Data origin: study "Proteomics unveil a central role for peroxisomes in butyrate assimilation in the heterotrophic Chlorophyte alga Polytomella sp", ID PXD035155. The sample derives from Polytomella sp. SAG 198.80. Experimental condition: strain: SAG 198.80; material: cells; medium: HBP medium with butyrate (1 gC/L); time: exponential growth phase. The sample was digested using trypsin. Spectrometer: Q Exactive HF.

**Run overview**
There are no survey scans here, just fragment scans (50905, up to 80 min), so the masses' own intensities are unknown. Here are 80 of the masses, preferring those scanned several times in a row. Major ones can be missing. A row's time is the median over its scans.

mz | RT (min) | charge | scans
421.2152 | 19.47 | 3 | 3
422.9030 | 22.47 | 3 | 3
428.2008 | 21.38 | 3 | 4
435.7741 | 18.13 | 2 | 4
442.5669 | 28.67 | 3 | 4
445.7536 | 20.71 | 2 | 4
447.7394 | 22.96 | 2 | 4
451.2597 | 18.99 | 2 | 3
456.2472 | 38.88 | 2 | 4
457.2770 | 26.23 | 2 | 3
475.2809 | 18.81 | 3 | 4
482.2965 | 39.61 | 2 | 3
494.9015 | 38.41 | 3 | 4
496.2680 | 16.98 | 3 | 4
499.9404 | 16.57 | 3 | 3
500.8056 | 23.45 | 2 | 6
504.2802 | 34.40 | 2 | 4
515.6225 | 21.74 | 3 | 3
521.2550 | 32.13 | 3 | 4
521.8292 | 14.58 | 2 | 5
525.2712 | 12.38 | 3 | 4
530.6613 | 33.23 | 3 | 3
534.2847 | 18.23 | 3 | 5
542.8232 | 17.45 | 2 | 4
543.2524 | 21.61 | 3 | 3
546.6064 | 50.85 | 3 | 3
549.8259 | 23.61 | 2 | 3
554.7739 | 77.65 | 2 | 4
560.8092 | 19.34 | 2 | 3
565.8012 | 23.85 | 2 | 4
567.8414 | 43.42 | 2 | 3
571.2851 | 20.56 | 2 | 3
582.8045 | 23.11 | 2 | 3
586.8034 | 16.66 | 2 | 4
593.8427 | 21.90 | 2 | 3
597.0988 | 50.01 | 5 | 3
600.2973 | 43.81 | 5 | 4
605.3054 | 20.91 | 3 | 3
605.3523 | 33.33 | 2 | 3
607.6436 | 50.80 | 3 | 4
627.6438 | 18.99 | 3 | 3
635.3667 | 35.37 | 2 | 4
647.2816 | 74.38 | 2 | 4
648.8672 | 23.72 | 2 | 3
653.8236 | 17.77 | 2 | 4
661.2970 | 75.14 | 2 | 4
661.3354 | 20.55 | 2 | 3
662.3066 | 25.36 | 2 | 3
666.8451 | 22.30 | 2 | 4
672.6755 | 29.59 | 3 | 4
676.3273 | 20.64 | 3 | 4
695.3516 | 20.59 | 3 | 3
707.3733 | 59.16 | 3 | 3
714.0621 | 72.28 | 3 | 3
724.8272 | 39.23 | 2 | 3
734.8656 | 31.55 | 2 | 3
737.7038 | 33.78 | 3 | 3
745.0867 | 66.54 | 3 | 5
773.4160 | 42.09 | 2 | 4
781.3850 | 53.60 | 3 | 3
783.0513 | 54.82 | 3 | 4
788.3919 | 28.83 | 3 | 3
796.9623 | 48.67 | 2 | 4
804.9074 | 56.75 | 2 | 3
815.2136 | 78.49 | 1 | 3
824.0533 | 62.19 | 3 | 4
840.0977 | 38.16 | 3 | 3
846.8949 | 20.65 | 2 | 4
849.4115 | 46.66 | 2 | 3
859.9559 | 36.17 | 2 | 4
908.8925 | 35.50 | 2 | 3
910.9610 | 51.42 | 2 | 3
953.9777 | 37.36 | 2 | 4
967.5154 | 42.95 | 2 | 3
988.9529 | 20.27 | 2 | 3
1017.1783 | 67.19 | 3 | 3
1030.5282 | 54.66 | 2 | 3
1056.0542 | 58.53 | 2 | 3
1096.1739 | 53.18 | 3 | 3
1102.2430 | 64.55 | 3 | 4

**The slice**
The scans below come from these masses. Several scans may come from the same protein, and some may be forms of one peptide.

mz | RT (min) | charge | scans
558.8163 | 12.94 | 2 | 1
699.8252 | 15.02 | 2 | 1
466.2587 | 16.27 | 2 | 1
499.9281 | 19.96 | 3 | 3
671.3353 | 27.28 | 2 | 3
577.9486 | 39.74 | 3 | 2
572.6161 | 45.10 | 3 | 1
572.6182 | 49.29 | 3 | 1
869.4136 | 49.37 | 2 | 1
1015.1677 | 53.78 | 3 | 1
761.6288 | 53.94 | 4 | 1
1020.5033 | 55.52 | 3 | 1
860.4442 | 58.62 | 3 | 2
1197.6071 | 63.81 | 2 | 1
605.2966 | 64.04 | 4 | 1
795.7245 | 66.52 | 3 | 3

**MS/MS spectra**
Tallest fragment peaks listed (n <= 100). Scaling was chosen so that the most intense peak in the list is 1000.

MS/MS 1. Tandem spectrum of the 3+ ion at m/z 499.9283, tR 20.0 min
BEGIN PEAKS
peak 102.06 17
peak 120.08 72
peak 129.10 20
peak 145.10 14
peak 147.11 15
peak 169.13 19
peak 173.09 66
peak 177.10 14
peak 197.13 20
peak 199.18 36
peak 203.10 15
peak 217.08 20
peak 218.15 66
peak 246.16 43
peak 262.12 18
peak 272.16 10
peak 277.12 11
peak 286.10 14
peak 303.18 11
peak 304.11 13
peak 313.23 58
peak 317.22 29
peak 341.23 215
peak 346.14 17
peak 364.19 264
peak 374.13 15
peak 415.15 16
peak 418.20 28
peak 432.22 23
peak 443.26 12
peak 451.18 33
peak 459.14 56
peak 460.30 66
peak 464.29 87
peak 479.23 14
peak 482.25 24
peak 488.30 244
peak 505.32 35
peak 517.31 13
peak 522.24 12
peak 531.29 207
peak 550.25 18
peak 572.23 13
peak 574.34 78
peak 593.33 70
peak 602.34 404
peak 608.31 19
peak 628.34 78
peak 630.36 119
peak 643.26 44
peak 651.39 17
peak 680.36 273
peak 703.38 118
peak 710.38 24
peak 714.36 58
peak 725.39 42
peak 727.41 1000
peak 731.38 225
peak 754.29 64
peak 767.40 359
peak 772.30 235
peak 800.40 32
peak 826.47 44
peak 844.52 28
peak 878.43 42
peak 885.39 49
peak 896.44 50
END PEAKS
Likeliest peptide: RAIFNESSEFVAK
Match probability: 99%
Fragment assignments: imm(E) 102.06, imm(F) 120.08, y1-H2O 129.10, y1 147.11, ES internal 217.08, y2 218.15, FN internal 262.12, EF internal 277.12, ESS-H2O internal 286.10, ESS internal 304.11, a3 313.23, y3 317.22, b3 341.23, SSEF internal 451.18, a4 460.30, y4 464.29, b4 488.30, a5 574.34, y5 593.33, b5 602.34, y6 680.36, a6 703.38, b6-NH3 714.36, b6 731.38, y7 767.40, b7-H2O 800.40, y8-H2O 878.43, y8 896.44
Apparently also in the isolation window: TAVPVLGDAR, 2+, precursor 499.79. Ions: b2 173.09, y2 246.16, b3 272.16, y4 418.20, y5 531.29, y6 630.36, y7 727.41, y8 826.47

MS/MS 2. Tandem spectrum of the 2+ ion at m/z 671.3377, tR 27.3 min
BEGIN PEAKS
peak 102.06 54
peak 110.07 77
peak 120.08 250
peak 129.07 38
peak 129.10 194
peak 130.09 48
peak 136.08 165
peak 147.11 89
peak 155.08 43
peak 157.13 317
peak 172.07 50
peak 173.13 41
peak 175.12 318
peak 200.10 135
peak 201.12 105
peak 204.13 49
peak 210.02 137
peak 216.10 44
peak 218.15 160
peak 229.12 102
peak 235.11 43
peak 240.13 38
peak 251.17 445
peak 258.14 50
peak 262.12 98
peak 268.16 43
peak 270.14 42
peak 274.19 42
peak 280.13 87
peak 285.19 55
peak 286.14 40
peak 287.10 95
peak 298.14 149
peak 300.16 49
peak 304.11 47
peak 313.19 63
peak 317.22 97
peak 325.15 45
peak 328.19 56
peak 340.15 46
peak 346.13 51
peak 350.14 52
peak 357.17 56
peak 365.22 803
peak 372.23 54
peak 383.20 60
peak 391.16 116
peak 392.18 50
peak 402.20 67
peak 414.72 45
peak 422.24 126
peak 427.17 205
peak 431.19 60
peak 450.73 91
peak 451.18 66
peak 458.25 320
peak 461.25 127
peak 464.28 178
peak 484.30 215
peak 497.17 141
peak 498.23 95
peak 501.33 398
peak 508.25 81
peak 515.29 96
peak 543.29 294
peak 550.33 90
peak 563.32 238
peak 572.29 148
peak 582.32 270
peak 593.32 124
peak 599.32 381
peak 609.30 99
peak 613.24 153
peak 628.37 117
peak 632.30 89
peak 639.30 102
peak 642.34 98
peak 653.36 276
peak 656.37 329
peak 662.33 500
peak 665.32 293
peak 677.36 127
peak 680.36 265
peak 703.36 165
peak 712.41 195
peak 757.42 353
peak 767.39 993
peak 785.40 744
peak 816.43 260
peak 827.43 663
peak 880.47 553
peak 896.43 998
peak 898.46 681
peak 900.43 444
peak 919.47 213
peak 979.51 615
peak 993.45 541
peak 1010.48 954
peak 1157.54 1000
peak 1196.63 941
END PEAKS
Against scan 1, the neutral mass is about 156.10 Da lighter. Recurring here: scan 1's y1, y2, y3, y4, y5, y6, y7 and y8.
Likeliest peptide: AIFNESSEFVAK
Match probability: 99%
Fragment assignments: imm(E) 102.06, imm(F) 120.08, y1-H2O 129.10, y1-NH3 130.09, y1 147.11, a2 157.13, y2-NH3 201.12, y2 218.15, ESS internal 304.11, y3 317.22, FNE internal 391.16, SSEF internal 451.18, y4 464.28, y5 593.32, precursor-H2O++ 662.33, y6 680.36, y7 767.39, y8 896.43, y9-NH3 993.45, y9 1010.48, y10 1157.54

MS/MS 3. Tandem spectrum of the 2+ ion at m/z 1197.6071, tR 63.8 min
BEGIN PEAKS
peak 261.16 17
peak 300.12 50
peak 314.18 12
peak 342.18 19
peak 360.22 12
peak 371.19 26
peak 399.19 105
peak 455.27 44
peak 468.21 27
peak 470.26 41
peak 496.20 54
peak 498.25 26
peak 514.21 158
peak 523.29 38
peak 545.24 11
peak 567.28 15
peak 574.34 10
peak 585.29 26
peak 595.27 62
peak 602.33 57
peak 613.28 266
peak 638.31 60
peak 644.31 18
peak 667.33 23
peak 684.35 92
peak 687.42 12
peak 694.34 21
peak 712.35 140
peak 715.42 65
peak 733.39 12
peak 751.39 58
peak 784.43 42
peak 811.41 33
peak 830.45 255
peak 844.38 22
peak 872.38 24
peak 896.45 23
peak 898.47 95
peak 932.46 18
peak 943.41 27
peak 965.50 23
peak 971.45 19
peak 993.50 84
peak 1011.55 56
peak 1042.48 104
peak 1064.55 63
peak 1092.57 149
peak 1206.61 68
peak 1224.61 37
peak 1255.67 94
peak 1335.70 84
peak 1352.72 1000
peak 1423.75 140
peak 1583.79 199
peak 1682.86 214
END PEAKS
Likeliest peptide: VPSDVDVVC[Carbamidomethyl]APPFLFLDYVNK
Match probability: 99%
Fragment assignments: y2 261.16, PSD internal 300.12, PPF internal 342.18, y3 360.22, a4 371.19, b4 399.19, PPFL internal 455.27, a5 470.26, b5 498.25, PSDVD internal 514.21, y4 523.29, a6 585.29, b6-H2O 595.27, PPFLF internal 602.33, b6 613.28, y5 638.31, a7 684.35, b7-H2O 694.34, b7 712.35, PPFLFL internal 715.42, y6-H2O 733.39, y6 751.39, b8 811.41, y7 898.47, b9 971.45, y8 1011.55, b10 1042.48, y10 1255.67, y11-NH3 1335.70, y11 1352.72, y12 1423.75, y13 1583.79, y14 1682.86

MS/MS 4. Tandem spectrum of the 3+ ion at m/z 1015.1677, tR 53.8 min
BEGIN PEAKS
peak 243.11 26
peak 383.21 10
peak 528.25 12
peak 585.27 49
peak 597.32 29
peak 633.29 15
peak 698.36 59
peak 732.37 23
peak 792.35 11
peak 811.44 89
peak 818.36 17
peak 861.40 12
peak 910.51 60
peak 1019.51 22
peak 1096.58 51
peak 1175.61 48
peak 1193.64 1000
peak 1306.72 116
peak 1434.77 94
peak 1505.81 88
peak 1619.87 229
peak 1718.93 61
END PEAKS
Likeliest peptide: NGAYTGEVSADM[Oxidation]LVNAQIPWVILGHSER
Match probability: 99%
Fragment assignments: b3 243.11, PWV internal 383.21, y4 528.25, y5 585.27, y10++ 597.32, y6 698.36, b8 792.35, y7 811.44, y8 910.51, y9 1096.58, y10 1193.64, y11 1306.72, y12 1434.77, y13 1505.81, y14 1619.87, y15 1718.93

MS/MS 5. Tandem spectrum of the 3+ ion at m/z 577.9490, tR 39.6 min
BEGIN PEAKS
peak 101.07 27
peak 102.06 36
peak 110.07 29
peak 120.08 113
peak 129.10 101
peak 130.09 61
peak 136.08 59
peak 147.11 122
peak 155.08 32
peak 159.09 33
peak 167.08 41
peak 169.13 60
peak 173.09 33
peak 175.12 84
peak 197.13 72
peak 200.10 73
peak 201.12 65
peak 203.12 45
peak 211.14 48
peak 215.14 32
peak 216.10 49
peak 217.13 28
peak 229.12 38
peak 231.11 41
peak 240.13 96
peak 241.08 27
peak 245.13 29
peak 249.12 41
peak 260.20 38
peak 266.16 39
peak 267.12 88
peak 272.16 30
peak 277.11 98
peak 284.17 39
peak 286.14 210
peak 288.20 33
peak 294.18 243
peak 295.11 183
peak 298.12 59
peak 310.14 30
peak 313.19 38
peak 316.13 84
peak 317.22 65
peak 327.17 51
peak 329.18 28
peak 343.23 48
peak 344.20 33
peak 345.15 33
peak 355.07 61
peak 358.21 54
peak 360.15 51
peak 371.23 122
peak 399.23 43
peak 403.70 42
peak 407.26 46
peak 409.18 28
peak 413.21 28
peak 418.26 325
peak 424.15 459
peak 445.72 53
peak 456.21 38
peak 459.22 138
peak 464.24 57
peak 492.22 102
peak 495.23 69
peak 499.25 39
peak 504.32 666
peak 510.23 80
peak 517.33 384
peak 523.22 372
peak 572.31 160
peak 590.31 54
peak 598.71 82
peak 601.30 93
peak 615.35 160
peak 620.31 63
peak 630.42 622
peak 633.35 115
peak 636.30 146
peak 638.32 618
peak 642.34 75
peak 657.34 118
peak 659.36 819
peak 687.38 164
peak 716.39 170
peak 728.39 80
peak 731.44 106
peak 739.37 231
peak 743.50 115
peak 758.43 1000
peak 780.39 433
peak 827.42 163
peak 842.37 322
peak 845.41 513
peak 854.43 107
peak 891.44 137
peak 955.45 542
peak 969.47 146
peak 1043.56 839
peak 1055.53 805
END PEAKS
Likeliest peptide: M[Oxidation]FEVLTSQM[Oxidation]EPLFK
Match probability: 99%
Fragment assignments: imm(Q) 101.07, imm(E) 102.06, imm(F) 120.08, y1-H2O 129.10, y1-NH3 130.09, y1 147.11, b2-CH4SO 231.11, a2 267.12, y2 294.18, b2 295.11, PLF internal 358.21, b3-CH4SO 360.15, y3 407.26, b3 424.15, y7-H2O++ 445.72, b4-CH4SO 459.22, a4 495.23, y4 504.32, b4 523.22, b5-CH4SO 572.31, y5-H2O 615.35, b5 636.30, y6-CH4SO 716.39, y6 780.39
Apparently also in the isolation window: IGDIVGAGWIR, 2+, precursor 578.83. Ions: y1 175.12, b3 286.14, y2 288.20, b4 399.23, y6 659.36, y7 758.43, y10 1043.56

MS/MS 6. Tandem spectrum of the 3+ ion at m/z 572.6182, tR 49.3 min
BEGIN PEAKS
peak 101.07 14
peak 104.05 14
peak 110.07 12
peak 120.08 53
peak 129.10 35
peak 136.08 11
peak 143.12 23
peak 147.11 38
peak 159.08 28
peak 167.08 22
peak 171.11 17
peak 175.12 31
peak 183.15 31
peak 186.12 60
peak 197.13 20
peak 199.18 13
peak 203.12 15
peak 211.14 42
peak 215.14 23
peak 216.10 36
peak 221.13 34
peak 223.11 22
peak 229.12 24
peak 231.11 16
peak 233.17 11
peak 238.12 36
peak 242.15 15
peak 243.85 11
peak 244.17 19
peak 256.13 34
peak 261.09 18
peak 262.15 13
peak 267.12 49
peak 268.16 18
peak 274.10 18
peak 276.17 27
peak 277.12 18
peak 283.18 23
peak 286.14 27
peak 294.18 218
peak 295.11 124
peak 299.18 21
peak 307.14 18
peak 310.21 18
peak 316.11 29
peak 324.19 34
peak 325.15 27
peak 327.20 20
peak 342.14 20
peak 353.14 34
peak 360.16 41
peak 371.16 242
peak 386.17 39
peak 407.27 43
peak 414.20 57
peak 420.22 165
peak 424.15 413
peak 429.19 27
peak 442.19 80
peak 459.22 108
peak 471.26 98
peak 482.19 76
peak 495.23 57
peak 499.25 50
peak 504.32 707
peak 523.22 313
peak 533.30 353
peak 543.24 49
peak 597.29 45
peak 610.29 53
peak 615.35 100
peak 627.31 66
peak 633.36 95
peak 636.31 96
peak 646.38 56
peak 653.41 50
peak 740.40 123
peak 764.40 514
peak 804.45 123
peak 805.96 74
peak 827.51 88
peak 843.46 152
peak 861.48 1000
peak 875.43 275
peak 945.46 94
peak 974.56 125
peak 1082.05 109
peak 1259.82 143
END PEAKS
Against scan 5, the neutral mass is about 15.99 Da lighter. The peaks in common include scan 5's b2, b3, b4, b5, y1, y2, y3 and y4. Shifted by that mass: scan 5's y6 to 764.40.
Likeliest peptide: M[Oxidation]FEVLTSQMEPLFK
Match probability: 99%
Fragment assignments: imm(Q) 101.07, imm(M) 104.05, imm(F) 120.08, y1-H2O 129.10, y1 147.11, b2-CH4SO 231.11, a2 267.12, y2-H2O 276.17, y2 294.18, b2 295.11, b3-CH4SO 360.16, y3 407.27, b3 424.15, b4-CH4SO 459.22, a4 495.23, y4 504.32, b4 523.22, y5-H2O 615.35, y5 633.36, b5 636.31, y6 764.40, y7-NH3 875.43

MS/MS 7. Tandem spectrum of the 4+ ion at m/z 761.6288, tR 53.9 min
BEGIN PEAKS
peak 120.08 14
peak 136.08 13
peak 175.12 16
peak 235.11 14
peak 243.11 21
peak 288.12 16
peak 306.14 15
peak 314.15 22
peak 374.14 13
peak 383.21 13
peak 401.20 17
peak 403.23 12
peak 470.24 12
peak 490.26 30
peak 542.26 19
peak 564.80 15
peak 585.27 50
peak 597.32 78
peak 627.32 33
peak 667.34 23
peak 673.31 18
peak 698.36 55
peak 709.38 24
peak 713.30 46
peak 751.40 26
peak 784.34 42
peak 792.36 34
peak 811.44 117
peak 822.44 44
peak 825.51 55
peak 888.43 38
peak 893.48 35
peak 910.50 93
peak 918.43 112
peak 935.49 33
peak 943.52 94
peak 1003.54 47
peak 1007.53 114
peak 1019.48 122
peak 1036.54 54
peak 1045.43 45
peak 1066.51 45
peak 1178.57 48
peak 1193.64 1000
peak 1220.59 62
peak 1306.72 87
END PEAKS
Same neutral mass as scan 4, in a different charge state and at about the same time. Shared peaks include that scan's b8, y5, y6, y7, y8, y10, y10++ and y11.
Likeliest peptide: NGAYTGEVSADM[Oxidation]LVNAQIPWVILGHSER
Match probability: 90%
Fragment assignments: imm(Y) 136.08, y1 175.12, AY internal 235.11, b3 243.11, TGE internal 288.12, NAQ internal 314.15, PWV internal 383.21, y5 585.27, y10++ 597.32, y6 698.36, y12-NH3++ 709.38, y20+++ 751.40, b8 792.36, y7 811.44, y8-NH3 893.48, y8 910.50, y10 1193.64, y11 1306.72

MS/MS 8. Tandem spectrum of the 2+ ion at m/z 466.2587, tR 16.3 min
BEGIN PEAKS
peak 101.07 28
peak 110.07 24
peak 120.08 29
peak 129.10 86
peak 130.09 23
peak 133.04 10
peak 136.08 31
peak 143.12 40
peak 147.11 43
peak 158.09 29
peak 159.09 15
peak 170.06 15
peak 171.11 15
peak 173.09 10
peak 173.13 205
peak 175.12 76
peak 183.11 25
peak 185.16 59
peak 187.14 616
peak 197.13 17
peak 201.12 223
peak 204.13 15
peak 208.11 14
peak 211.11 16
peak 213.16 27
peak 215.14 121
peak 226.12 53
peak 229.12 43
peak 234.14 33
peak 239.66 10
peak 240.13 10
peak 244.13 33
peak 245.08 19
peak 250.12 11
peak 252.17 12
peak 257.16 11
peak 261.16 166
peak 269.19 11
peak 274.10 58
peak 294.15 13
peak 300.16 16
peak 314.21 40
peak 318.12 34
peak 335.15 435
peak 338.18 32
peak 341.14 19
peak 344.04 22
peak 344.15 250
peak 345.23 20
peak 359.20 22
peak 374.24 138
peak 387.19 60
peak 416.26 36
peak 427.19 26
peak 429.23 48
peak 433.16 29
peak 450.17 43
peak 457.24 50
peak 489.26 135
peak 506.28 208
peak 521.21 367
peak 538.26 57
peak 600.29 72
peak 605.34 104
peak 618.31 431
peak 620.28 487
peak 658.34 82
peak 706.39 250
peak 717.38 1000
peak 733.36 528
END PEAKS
Likeliest peptide: TLVEDLNK
Match probability: 99%
Fragment assignments: y1-H2O 129.10, y1-NH3 130.09, y1 147.11, a2 187.14, b2-H2O 197.13, b2 215.14, y2-NH3 244.13, y2 261.16, b3 314.21, VED internal 344.15, y6++ 359.20, y3 374.24, y4 489.26, y5-H2O 600.29, y5 618.31, y6 717.38

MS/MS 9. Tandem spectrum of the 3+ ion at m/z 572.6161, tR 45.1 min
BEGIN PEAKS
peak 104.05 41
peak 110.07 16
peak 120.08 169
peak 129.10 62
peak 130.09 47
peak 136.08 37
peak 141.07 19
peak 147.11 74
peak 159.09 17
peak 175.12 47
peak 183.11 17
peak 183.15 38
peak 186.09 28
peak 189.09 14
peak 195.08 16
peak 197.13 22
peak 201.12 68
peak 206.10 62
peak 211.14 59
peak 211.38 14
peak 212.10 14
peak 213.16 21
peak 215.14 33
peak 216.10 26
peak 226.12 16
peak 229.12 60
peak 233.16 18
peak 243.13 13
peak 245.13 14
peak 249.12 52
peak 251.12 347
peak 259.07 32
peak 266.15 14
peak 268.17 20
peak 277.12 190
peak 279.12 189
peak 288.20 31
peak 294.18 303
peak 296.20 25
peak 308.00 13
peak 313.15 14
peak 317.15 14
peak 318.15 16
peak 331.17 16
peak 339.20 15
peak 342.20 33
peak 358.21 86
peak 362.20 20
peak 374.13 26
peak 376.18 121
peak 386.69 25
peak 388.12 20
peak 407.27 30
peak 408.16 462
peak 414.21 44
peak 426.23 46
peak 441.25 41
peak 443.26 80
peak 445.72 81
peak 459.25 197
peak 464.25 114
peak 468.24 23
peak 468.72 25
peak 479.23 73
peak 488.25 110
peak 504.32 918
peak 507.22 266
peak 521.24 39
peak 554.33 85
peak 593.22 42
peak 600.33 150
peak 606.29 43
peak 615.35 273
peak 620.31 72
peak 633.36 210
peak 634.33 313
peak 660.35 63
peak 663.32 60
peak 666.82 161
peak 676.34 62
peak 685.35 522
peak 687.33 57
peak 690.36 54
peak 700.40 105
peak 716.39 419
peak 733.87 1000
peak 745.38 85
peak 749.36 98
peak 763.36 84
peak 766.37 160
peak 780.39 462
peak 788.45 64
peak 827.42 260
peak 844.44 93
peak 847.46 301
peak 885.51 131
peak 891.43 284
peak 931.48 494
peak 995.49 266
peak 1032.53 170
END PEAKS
The same precursor as scan 6, but 4 min earlier. A modification may sit on another residue here, which would move the fragments between the two sites. The peaks in common include that scan's y1, y2, y3, y4 and y5.
Likeliest peptide: MFEVLTSQM[Oxidation]EPLFK
Match probability: 99%
Fragment assignments: imm(M) 104.05, imm(F) 120.08, y1-H2O 129.10, y1-NH3 130.09, y1 147.11, a2 251.12, b2 279.12, y2 294.18, TSQ internal 317.15, EVL internal 342.20, PLF internal 358.21, FEV internal 376.18, y3 407.27, b3 408.16, y7-H2O++ 445.72, a4 479.23, y4 504.32, b4 507.22, y5-H2O 615.35, b5 620.31, y5 633.36, y6-CH4SO 716.39, y6-NH3 763.36, y6 780.39, y7-NH3 891.43, y8-CH4SO 931.48, y8 995.49, y9-CH4SO 1032.53

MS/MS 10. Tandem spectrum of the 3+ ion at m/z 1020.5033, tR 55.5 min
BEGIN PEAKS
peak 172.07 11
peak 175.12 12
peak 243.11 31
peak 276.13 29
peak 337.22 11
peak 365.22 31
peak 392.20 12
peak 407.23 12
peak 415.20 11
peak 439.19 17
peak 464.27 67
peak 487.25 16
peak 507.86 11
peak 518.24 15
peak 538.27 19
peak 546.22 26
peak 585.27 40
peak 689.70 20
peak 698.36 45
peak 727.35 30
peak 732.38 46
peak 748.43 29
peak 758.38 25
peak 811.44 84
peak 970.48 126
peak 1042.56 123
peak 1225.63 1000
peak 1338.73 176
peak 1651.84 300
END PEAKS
Likeliest peptide: NGAYTGEVSADMLVNAQIPW[Dioxidation]VILGHSER
Match probability: 40%
Close rivals: something else, 60%
Fragment assignments: b2 172.07, y1 175.12, b3 243.11, y5 585.27, y6 698.36, y7 811.44, y10 1225.63, y11 1338.73, y14 1651.84

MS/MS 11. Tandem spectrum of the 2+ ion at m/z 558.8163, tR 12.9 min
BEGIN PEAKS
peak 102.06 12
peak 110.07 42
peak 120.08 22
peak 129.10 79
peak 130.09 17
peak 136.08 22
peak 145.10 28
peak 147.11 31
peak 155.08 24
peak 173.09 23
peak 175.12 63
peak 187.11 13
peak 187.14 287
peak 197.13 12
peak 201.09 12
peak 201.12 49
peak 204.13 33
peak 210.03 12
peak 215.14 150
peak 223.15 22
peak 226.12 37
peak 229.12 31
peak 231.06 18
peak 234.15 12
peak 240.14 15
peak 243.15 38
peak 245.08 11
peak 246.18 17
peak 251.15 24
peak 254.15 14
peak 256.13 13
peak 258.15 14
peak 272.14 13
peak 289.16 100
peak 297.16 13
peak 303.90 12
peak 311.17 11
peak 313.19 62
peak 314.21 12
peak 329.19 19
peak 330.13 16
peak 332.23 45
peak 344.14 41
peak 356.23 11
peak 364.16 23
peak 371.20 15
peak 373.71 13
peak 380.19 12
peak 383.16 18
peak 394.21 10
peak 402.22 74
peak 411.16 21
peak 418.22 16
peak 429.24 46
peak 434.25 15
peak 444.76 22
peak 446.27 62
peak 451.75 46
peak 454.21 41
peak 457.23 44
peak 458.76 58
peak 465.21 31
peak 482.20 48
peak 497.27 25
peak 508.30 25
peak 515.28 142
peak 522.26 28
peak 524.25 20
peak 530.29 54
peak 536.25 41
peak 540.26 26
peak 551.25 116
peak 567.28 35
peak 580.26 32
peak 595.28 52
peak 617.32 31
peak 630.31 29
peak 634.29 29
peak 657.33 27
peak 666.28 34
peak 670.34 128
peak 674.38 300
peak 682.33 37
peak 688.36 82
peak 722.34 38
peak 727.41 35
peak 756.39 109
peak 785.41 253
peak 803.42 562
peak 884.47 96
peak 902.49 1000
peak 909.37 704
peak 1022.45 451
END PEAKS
Relative to scan 8, this peptide measures about 185.12 Da heavier. The peaks in common include that scan's b2 and y1. Moved by the same mass, divided by the ion's charge: that scan's y2 to 446.27 (y4 here), y4 to 674.38 (y6 here), y5 to 803.42 (y7 here), y6 to 902.49 (y8 here), y6++ to 451.75 (y8++ here).
Likeliest peptide: TLVEDLNKGK
Match probability: 99%
Fragment assignments: imm(E) 102.06, y1-H2O 129.10, y1-NH3 130.09, y1 147.11, y2-NH3 187.11, a2 187.14, b2-H2O 197.13, VE-CO internal 201.12, y2 204.13, b2 215.14, VE internal 229.12, NK internal 243.15, ED internal 245.08, y3 332.23, VED internal 344.14, y7++ 402.22, y4-NH3 429.24, y4 446.27, y8++ 451.75, LVED internal 457.23, y9++ 508.30, b5-H2O 540.26, y6 674.38, y7 803.42, y8-H2O 884.47, y8 902.49

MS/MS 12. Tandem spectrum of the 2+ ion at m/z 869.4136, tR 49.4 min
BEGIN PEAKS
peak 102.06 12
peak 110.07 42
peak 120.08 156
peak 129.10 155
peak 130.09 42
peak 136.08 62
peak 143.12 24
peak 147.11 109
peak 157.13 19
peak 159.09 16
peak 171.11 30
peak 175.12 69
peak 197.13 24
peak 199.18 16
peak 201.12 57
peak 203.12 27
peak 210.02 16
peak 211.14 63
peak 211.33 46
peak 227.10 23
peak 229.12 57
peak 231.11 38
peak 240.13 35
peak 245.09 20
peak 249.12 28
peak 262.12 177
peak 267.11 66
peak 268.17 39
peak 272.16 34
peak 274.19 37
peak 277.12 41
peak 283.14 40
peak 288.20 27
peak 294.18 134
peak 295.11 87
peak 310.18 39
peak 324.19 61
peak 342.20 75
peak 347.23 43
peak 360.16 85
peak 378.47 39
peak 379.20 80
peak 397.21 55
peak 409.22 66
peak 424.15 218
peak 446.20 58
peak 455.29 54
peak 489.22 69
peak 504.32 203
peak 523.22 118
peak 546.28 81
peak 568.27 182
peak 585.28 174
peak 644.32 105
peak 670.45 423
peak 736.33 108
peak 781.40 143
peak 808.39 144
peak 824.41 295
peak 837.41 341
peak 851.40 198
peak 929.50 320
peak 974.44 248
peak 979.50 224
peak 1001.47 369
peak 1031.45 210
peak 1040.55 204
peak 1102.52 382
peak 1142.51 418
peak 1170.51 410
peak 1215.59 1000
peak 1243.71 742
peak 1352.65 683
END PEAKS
Relative to scan 5, the neutral mass is about 5.99 Da heavier. Shared peaks include scan 5's b2, b3, b4, y1, y2 and y4.
Likeliest peptide: M[Oxidation]FEVLTSQMEPLFK with a sodium ion in place of a proton (+21.982 Da); the site is not settled
Match probability: 90%
Fragment assignments: imm(E) 102.06, imm(F) 120.08, y1-H2O 129.10, y1-NH3 130.09, y1 147.11, b2-CH4SO 231.11, a2 267.11, y2 294.18, b2 295.11, EVL-H2O internal 324.19, EVL internal 342.20, b3-CH4SO 360.16, b3 424.15, y4 504.32, b4 523.22, precursor-CH4SO++ 837.41, y8 1001.47, y9 1102.52, b10-CH4SO 1170.51

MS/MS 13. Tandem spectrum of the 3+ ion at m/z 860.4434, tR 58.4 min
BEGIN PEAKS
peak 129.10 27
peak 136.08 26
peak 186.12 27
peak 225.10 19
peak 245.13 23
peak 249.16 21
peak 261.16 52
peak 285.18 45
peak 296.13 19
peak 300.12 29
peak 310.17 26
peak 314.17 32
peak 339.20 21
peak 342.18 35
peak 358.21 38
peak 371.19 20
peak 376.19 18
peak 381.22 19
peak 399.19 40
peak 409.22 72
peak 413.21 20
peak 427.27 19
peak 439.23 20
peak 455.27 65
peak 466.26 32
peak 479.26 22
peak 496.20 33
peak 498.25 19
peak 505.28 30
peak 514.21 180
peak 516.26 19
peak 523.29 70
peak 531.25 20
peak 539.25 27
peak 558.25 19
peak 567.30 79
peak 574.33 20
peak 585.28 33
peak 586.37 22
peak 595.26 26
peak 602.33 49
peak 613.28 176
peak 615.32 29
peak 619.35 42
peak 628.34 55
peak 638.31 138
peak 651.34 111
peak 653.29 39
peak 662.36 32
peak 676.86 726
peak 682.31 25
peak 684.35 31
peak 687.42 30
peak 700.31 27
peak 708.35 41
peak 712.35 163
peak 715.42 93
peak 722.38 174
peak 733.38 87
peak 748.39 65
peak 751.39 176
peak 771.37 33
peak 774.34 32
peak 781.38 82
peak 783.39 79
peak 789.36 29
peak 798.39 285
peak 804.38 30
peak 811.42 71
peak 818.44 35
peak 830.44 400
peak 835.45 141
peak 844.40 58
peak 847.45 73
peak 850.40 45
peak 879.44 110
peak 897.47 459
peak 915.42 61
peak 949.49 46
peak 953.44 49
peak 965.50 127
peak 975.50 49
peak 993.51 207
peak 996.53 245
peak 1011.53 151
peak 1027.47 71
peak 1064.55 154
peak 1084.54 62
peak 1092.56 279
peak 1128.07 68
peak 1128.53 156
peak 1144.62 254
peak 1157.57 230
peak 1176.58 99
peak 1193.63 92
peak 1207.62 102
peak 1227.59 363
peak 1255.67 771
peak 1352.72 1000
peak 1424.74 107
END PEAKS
Against scan 3, the neutral mass is about 185.11 Da heavier. Recurring here: scan 3's y2, y4, y5, y6, y8, y10 and y11. Moved by the same mass: that scan's b6 to 798.39 (b8 here), b7 to 897.47 (b9 here), b8 to 996.53 (b10 here), b10 to 1227.59 (b12 here).
Likeliest peptide: GKVPSDVDVVC[Carbamidomethyl]APPFLFLDYVNK
Match probability: 99%
Fragment assignments: y1-H2O 129.10, imm(Y) 136.08, b2 186.12, PF internal 245.13, y2 261.16, PSD internal 300.12, VDV internal 314.17, PPF internal 342.18, PFL internal 358.21, FLD internal 376.19, VPSD internal 399.19, APPF internal 413.21, PFLF internal 505.28, PSDVD internal 514.21, y4 523.29, FLDY internal 539.25, PPFLF internal 602.33, PSDVDV internal 613.28, y10++ 628.34, y5 638.31, y11++ 676.86, PPFLFL internal 715.42, y6-H2O 733.38, y6 751.39, b8-NH3 781.38, y13-H2O++ 783.39, b8 798.39, b9-H2O 879.44, b9 897.47, b10 996.53, y8 1011.53, b12 1227.59, y10 1255.67, y11 1352.72

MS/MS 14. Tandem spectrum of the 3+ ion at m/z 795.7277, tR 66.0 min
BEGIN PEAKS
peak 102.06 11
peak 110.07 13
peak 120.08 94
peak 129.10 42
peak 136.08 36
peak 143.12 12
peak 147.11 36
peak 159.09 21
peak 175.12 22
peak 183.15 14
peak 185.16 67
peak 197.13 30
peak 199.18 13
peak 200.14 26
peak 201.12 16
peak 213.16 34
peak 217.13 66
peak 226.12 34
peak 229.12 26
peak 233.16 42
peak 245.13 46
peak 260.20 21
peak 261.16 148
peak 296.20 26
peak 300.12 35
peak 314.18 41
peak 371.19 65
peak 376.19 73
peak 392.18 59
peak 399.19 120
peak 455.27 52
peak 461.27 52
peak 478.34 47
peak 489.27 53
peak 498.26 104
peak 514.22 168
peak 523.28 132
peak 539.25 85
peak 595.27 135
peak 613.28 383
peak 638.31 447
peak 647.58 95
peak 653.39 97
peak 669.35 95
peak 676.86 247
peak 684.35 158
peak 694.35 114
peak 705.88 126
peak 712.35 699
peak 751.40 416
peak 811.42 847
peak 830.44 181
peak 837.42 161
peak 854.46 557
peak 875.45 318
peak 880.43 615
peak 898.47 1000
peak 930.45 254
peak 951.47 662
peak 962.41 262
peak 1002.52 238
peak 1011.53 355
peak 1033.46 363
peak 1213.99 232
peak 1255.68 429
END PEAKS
Compared with scan 3, this peptide measures about 9.04 Da lighter. The peaks in common include that scan's b8, y2, y4, y5, y6, y7, y8 and y10. Shifted by that mass: scan 3's b9 to 962.41, b10 to 1033.46.
Likeliest peptide: VPSDVDVVC[Trioxidation]APPFLFLDYVNK
Match probability: 90%
Fragment assignments: imm(F) 120.08, y1-H2O 129.10, imm(Y) 136.08, y1 147.11, b2 197.13, LD-CO internal 201.12, PF-CO internal 217.13, LD internal 229.12, PF internal 245.13, y2 261.16, PSD internal 300.12, a4 371.19, FLD internal 376.19, LDY internal 392.18, b4 399.19, PPFL internal 455.27, LFLD internal 489.27, b5 498.26, PSDVD internal 514.22, y4 523.28, FLDY internal 539.25, b6-H2O 595.27, b6 613.28, y5 638.31, y11++ 676.86, a7 684.35, b7-H2O 694.35, b7 712.35, y6 751.40, b8 811.42, y14++ 837.42, y7 898.47, b9 962.41, y8 1011.53, b10 1033.46, y10 1255.68

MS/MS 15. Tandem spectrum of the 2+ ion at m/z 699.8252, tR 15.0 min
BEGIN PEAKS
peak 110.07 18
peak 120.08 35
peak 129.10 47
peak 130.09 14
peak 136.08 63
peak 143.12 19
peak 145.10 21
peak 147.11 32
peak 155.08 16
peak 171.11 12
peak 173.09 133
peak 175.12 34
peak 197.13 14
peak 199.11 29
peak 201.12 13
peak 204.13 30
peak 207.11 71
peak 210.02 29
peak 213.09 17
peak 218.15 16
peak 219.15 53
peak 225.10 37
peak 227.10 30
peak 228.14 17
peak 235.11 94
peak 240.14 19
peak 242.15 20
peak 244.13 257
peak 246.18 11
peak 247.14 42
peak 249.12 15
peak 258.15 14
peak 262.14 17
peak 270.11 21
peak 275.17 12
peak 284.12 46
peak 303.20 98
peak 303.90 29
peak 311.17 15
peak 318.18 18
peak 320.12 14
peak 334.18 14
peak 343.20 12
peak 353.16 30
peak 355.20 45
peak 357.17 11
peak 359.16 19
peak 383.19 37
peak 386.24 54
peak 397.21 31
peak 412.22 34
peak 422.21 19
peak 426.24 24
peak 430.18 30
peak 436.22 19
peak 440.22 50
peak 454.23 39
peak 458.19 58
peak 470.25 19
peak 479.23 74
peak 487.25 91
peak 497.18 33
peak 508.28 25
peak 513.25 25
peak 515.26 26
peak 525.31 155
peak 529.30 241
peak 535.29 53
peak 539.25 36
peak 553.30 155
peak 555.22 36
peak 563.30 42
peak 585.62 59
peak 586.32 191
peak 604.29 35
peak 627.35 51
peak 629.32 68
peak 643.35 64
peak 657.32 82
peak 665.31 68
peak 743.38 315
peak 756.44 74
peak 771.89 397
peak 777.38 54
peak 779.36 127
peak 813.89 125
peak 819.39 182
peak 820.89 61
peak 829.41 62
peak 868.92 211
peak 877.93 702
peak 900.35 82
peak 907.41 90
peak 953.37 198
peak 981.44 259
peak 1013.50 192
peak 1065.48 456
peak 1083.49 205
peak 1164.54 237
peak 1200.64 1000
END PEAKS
Likeliest peptide: YAVSAQNC[Carbamidomethyl]W[Oxidation]VGK
Match probability: 90%
Fragment assignments: y1-H2O 129.10, y1-NH3 130.09, imm(Y) 136.08, y1 147.11, y2 204.13, a2 207.11, b2 235.11, y3 303.20, b3 334.18, y5 665.31, y6 779.36, y7 907.41, y9 1065.48, y10 1164.54

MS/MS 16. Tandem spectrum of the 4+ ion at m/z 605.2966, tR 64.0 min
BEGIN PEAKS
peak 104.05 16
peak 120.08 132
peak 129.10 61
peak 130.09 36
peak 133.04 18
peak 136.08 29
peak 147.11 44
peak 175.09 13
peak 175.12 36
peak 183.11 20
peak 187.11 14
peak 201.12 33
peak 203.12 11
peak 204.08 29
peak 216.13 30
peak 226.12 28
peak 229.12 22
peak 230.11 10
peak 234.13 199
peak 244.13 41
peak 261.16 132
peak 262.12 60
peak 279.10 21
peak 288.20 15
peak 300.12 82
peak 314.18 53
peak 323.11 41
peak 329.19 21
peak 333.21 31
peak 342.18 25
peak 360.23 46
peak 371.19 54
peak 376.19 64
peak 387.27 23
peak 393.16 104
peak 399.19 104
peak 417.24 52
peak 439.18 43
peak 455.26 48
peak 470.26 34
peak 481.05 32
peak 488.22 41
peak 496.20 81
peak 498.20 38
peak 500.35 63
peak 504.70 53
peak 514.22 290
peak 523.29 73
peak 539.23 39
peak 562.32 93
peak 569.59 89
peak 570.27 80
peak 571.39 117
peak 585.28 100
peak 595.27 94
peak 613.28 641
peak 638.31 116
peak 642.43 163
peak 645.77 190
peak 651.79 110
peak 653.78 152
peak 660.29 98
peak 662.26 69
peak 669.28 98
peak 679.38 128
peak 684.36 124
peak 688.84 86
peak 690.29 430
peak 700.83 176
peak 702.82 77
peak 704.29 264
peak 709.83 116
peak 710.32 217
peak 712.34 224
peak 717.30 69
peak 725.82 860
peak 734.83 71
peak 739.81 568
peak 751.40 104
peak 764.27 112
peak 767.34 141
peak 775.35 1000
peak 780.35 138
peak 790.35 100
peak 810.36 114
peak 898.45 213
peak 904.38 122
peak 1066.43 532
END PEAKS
Against scan 3, the neutral mass is about 23.96 Da heavier. Shared peaks include that scan's b4, b6, b7, y2, y3 and y4. Shifted by that mass: scan 3's y5 to 662.26, y6 to 775.35.
Likeliest peptide: VPSDVDVVC[Carbamidomethyl]APPFLFLDYVNK with an aluminium ion in place of three protons (+23.958 Da); the site is not settled
Match probability: 90%
Fragment assignments: imm(F) 120.08, y1-H2O 129.10, y1-NH3 130.09, imm(C(cam)) 133.04, imm(Y) 136.08, y1 147.11, y2-NH3 244.13, y2 261.16, PSD internal 300.12, PPF internal 342.18, y3 360.23, a4 371.19, b4 399.19, PPFL internal 455.26, PSDVD internal 514.22, y4 523.29, b6-H2O 595.27, b6 613.28, y5 662.26, a7 684.36, y11++ 688.84, b7 712.34, y6 775.35

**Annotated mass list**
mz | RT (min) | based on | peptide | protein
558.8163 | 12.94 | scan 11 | TLVEDLNKGK | Plastid triose phosphate isomerase (A6XGS7)
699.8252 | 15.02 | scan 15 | YAVSAQNC[Carbamidomethyl]W[Oxidation]VGK | Plastid triose phosphate isomerase (A6XGS7)
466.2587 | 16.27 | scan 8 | TLVEDLNK | Plastid triose phosphate isomerase (A6XGS7)
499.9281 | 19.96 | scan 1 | RAIFNESSEFVAK | Plastid triose phosphate isomerase (A6XGS7)
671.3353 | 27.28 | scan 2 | AIFNESSEFVAK | Plastid triose phosphate isomerase (A6XGS7)
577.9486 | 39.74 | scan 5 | M[Oxidation]FEVLTSQM[Oxidation]EPLFK | Plastid triose phosphate isomerase (A6XGS7)
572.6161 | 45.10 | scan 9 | MFEVLTSQM[Oxidation]EPLFK | Plastid triose phosphate isomerase (A6XGS7)
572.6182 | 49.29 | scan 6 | M[Oxidation]FEVLTSQMEPLFK | Plastid triose phosphate isomerase (A6XGS7)
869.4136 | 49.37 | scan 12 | M[Oxidation]FEVLTSQMEPLFK plus a sodium ion in place of a proton (+21.982 Da), site not determined | Plastid triose phosphate isomerase (A6XGS7)
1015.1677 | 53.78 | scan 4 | NGAYTGEVSADM[Oxidation]LVNAQIPWVILGHSER | Plastid triose phosphate isomerase (A6XGS7)
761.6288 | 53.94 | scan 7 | NGAYTGEVSADM[Oxidation]LVNAQIPWVILGHSER | Plastid triose phosphate isomerase (A6XGS7)
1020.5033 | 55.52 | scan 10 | NGAYTGEVSADMLVNAQIPW[Dioxidation]VILGHSER (only a guess) | Plastid triose phosphate isomerase (A6XGS7), if the peptide is right
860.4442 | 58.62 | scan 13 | GKVPSDVDVVC[Carbamidomethyl]APPFLFLDYVNK | Plastid triose phosphate isomerase (A6XGS7)
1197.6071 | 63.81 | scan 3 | VPSDVDVVC[Carbamidomethyl]APPFLFLDYVNK | Plastid triose phosphate isomerase (A6XGS7)
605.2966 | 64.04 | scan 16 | VPSDVDVVC[Carbamidomethyl]APPFLFLDYVNK with an aluminium ion in place of three protons (+23.958 Da); the site is not settled | Plastid triose phosphate isomerase (A6XGS7)
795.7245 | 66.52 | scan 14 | VPSDVDVVC[Trioxidation]APPFLFLDYVNK | Plastid triose phosphate isomerase (A6XGS7)

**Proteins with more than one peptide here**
- Scans 1, 2, 3, 4, 5, 6, 7, 8, 9, 11, 12, 13, 14, 15 and 16: 9 peptides of Plastid triose phosphate isomerase (A6XGS7, Polytomella parva). These scans cover residues 56-86, 93-145 and 173-186 of its 226 residues. Scan 10 may belong here too.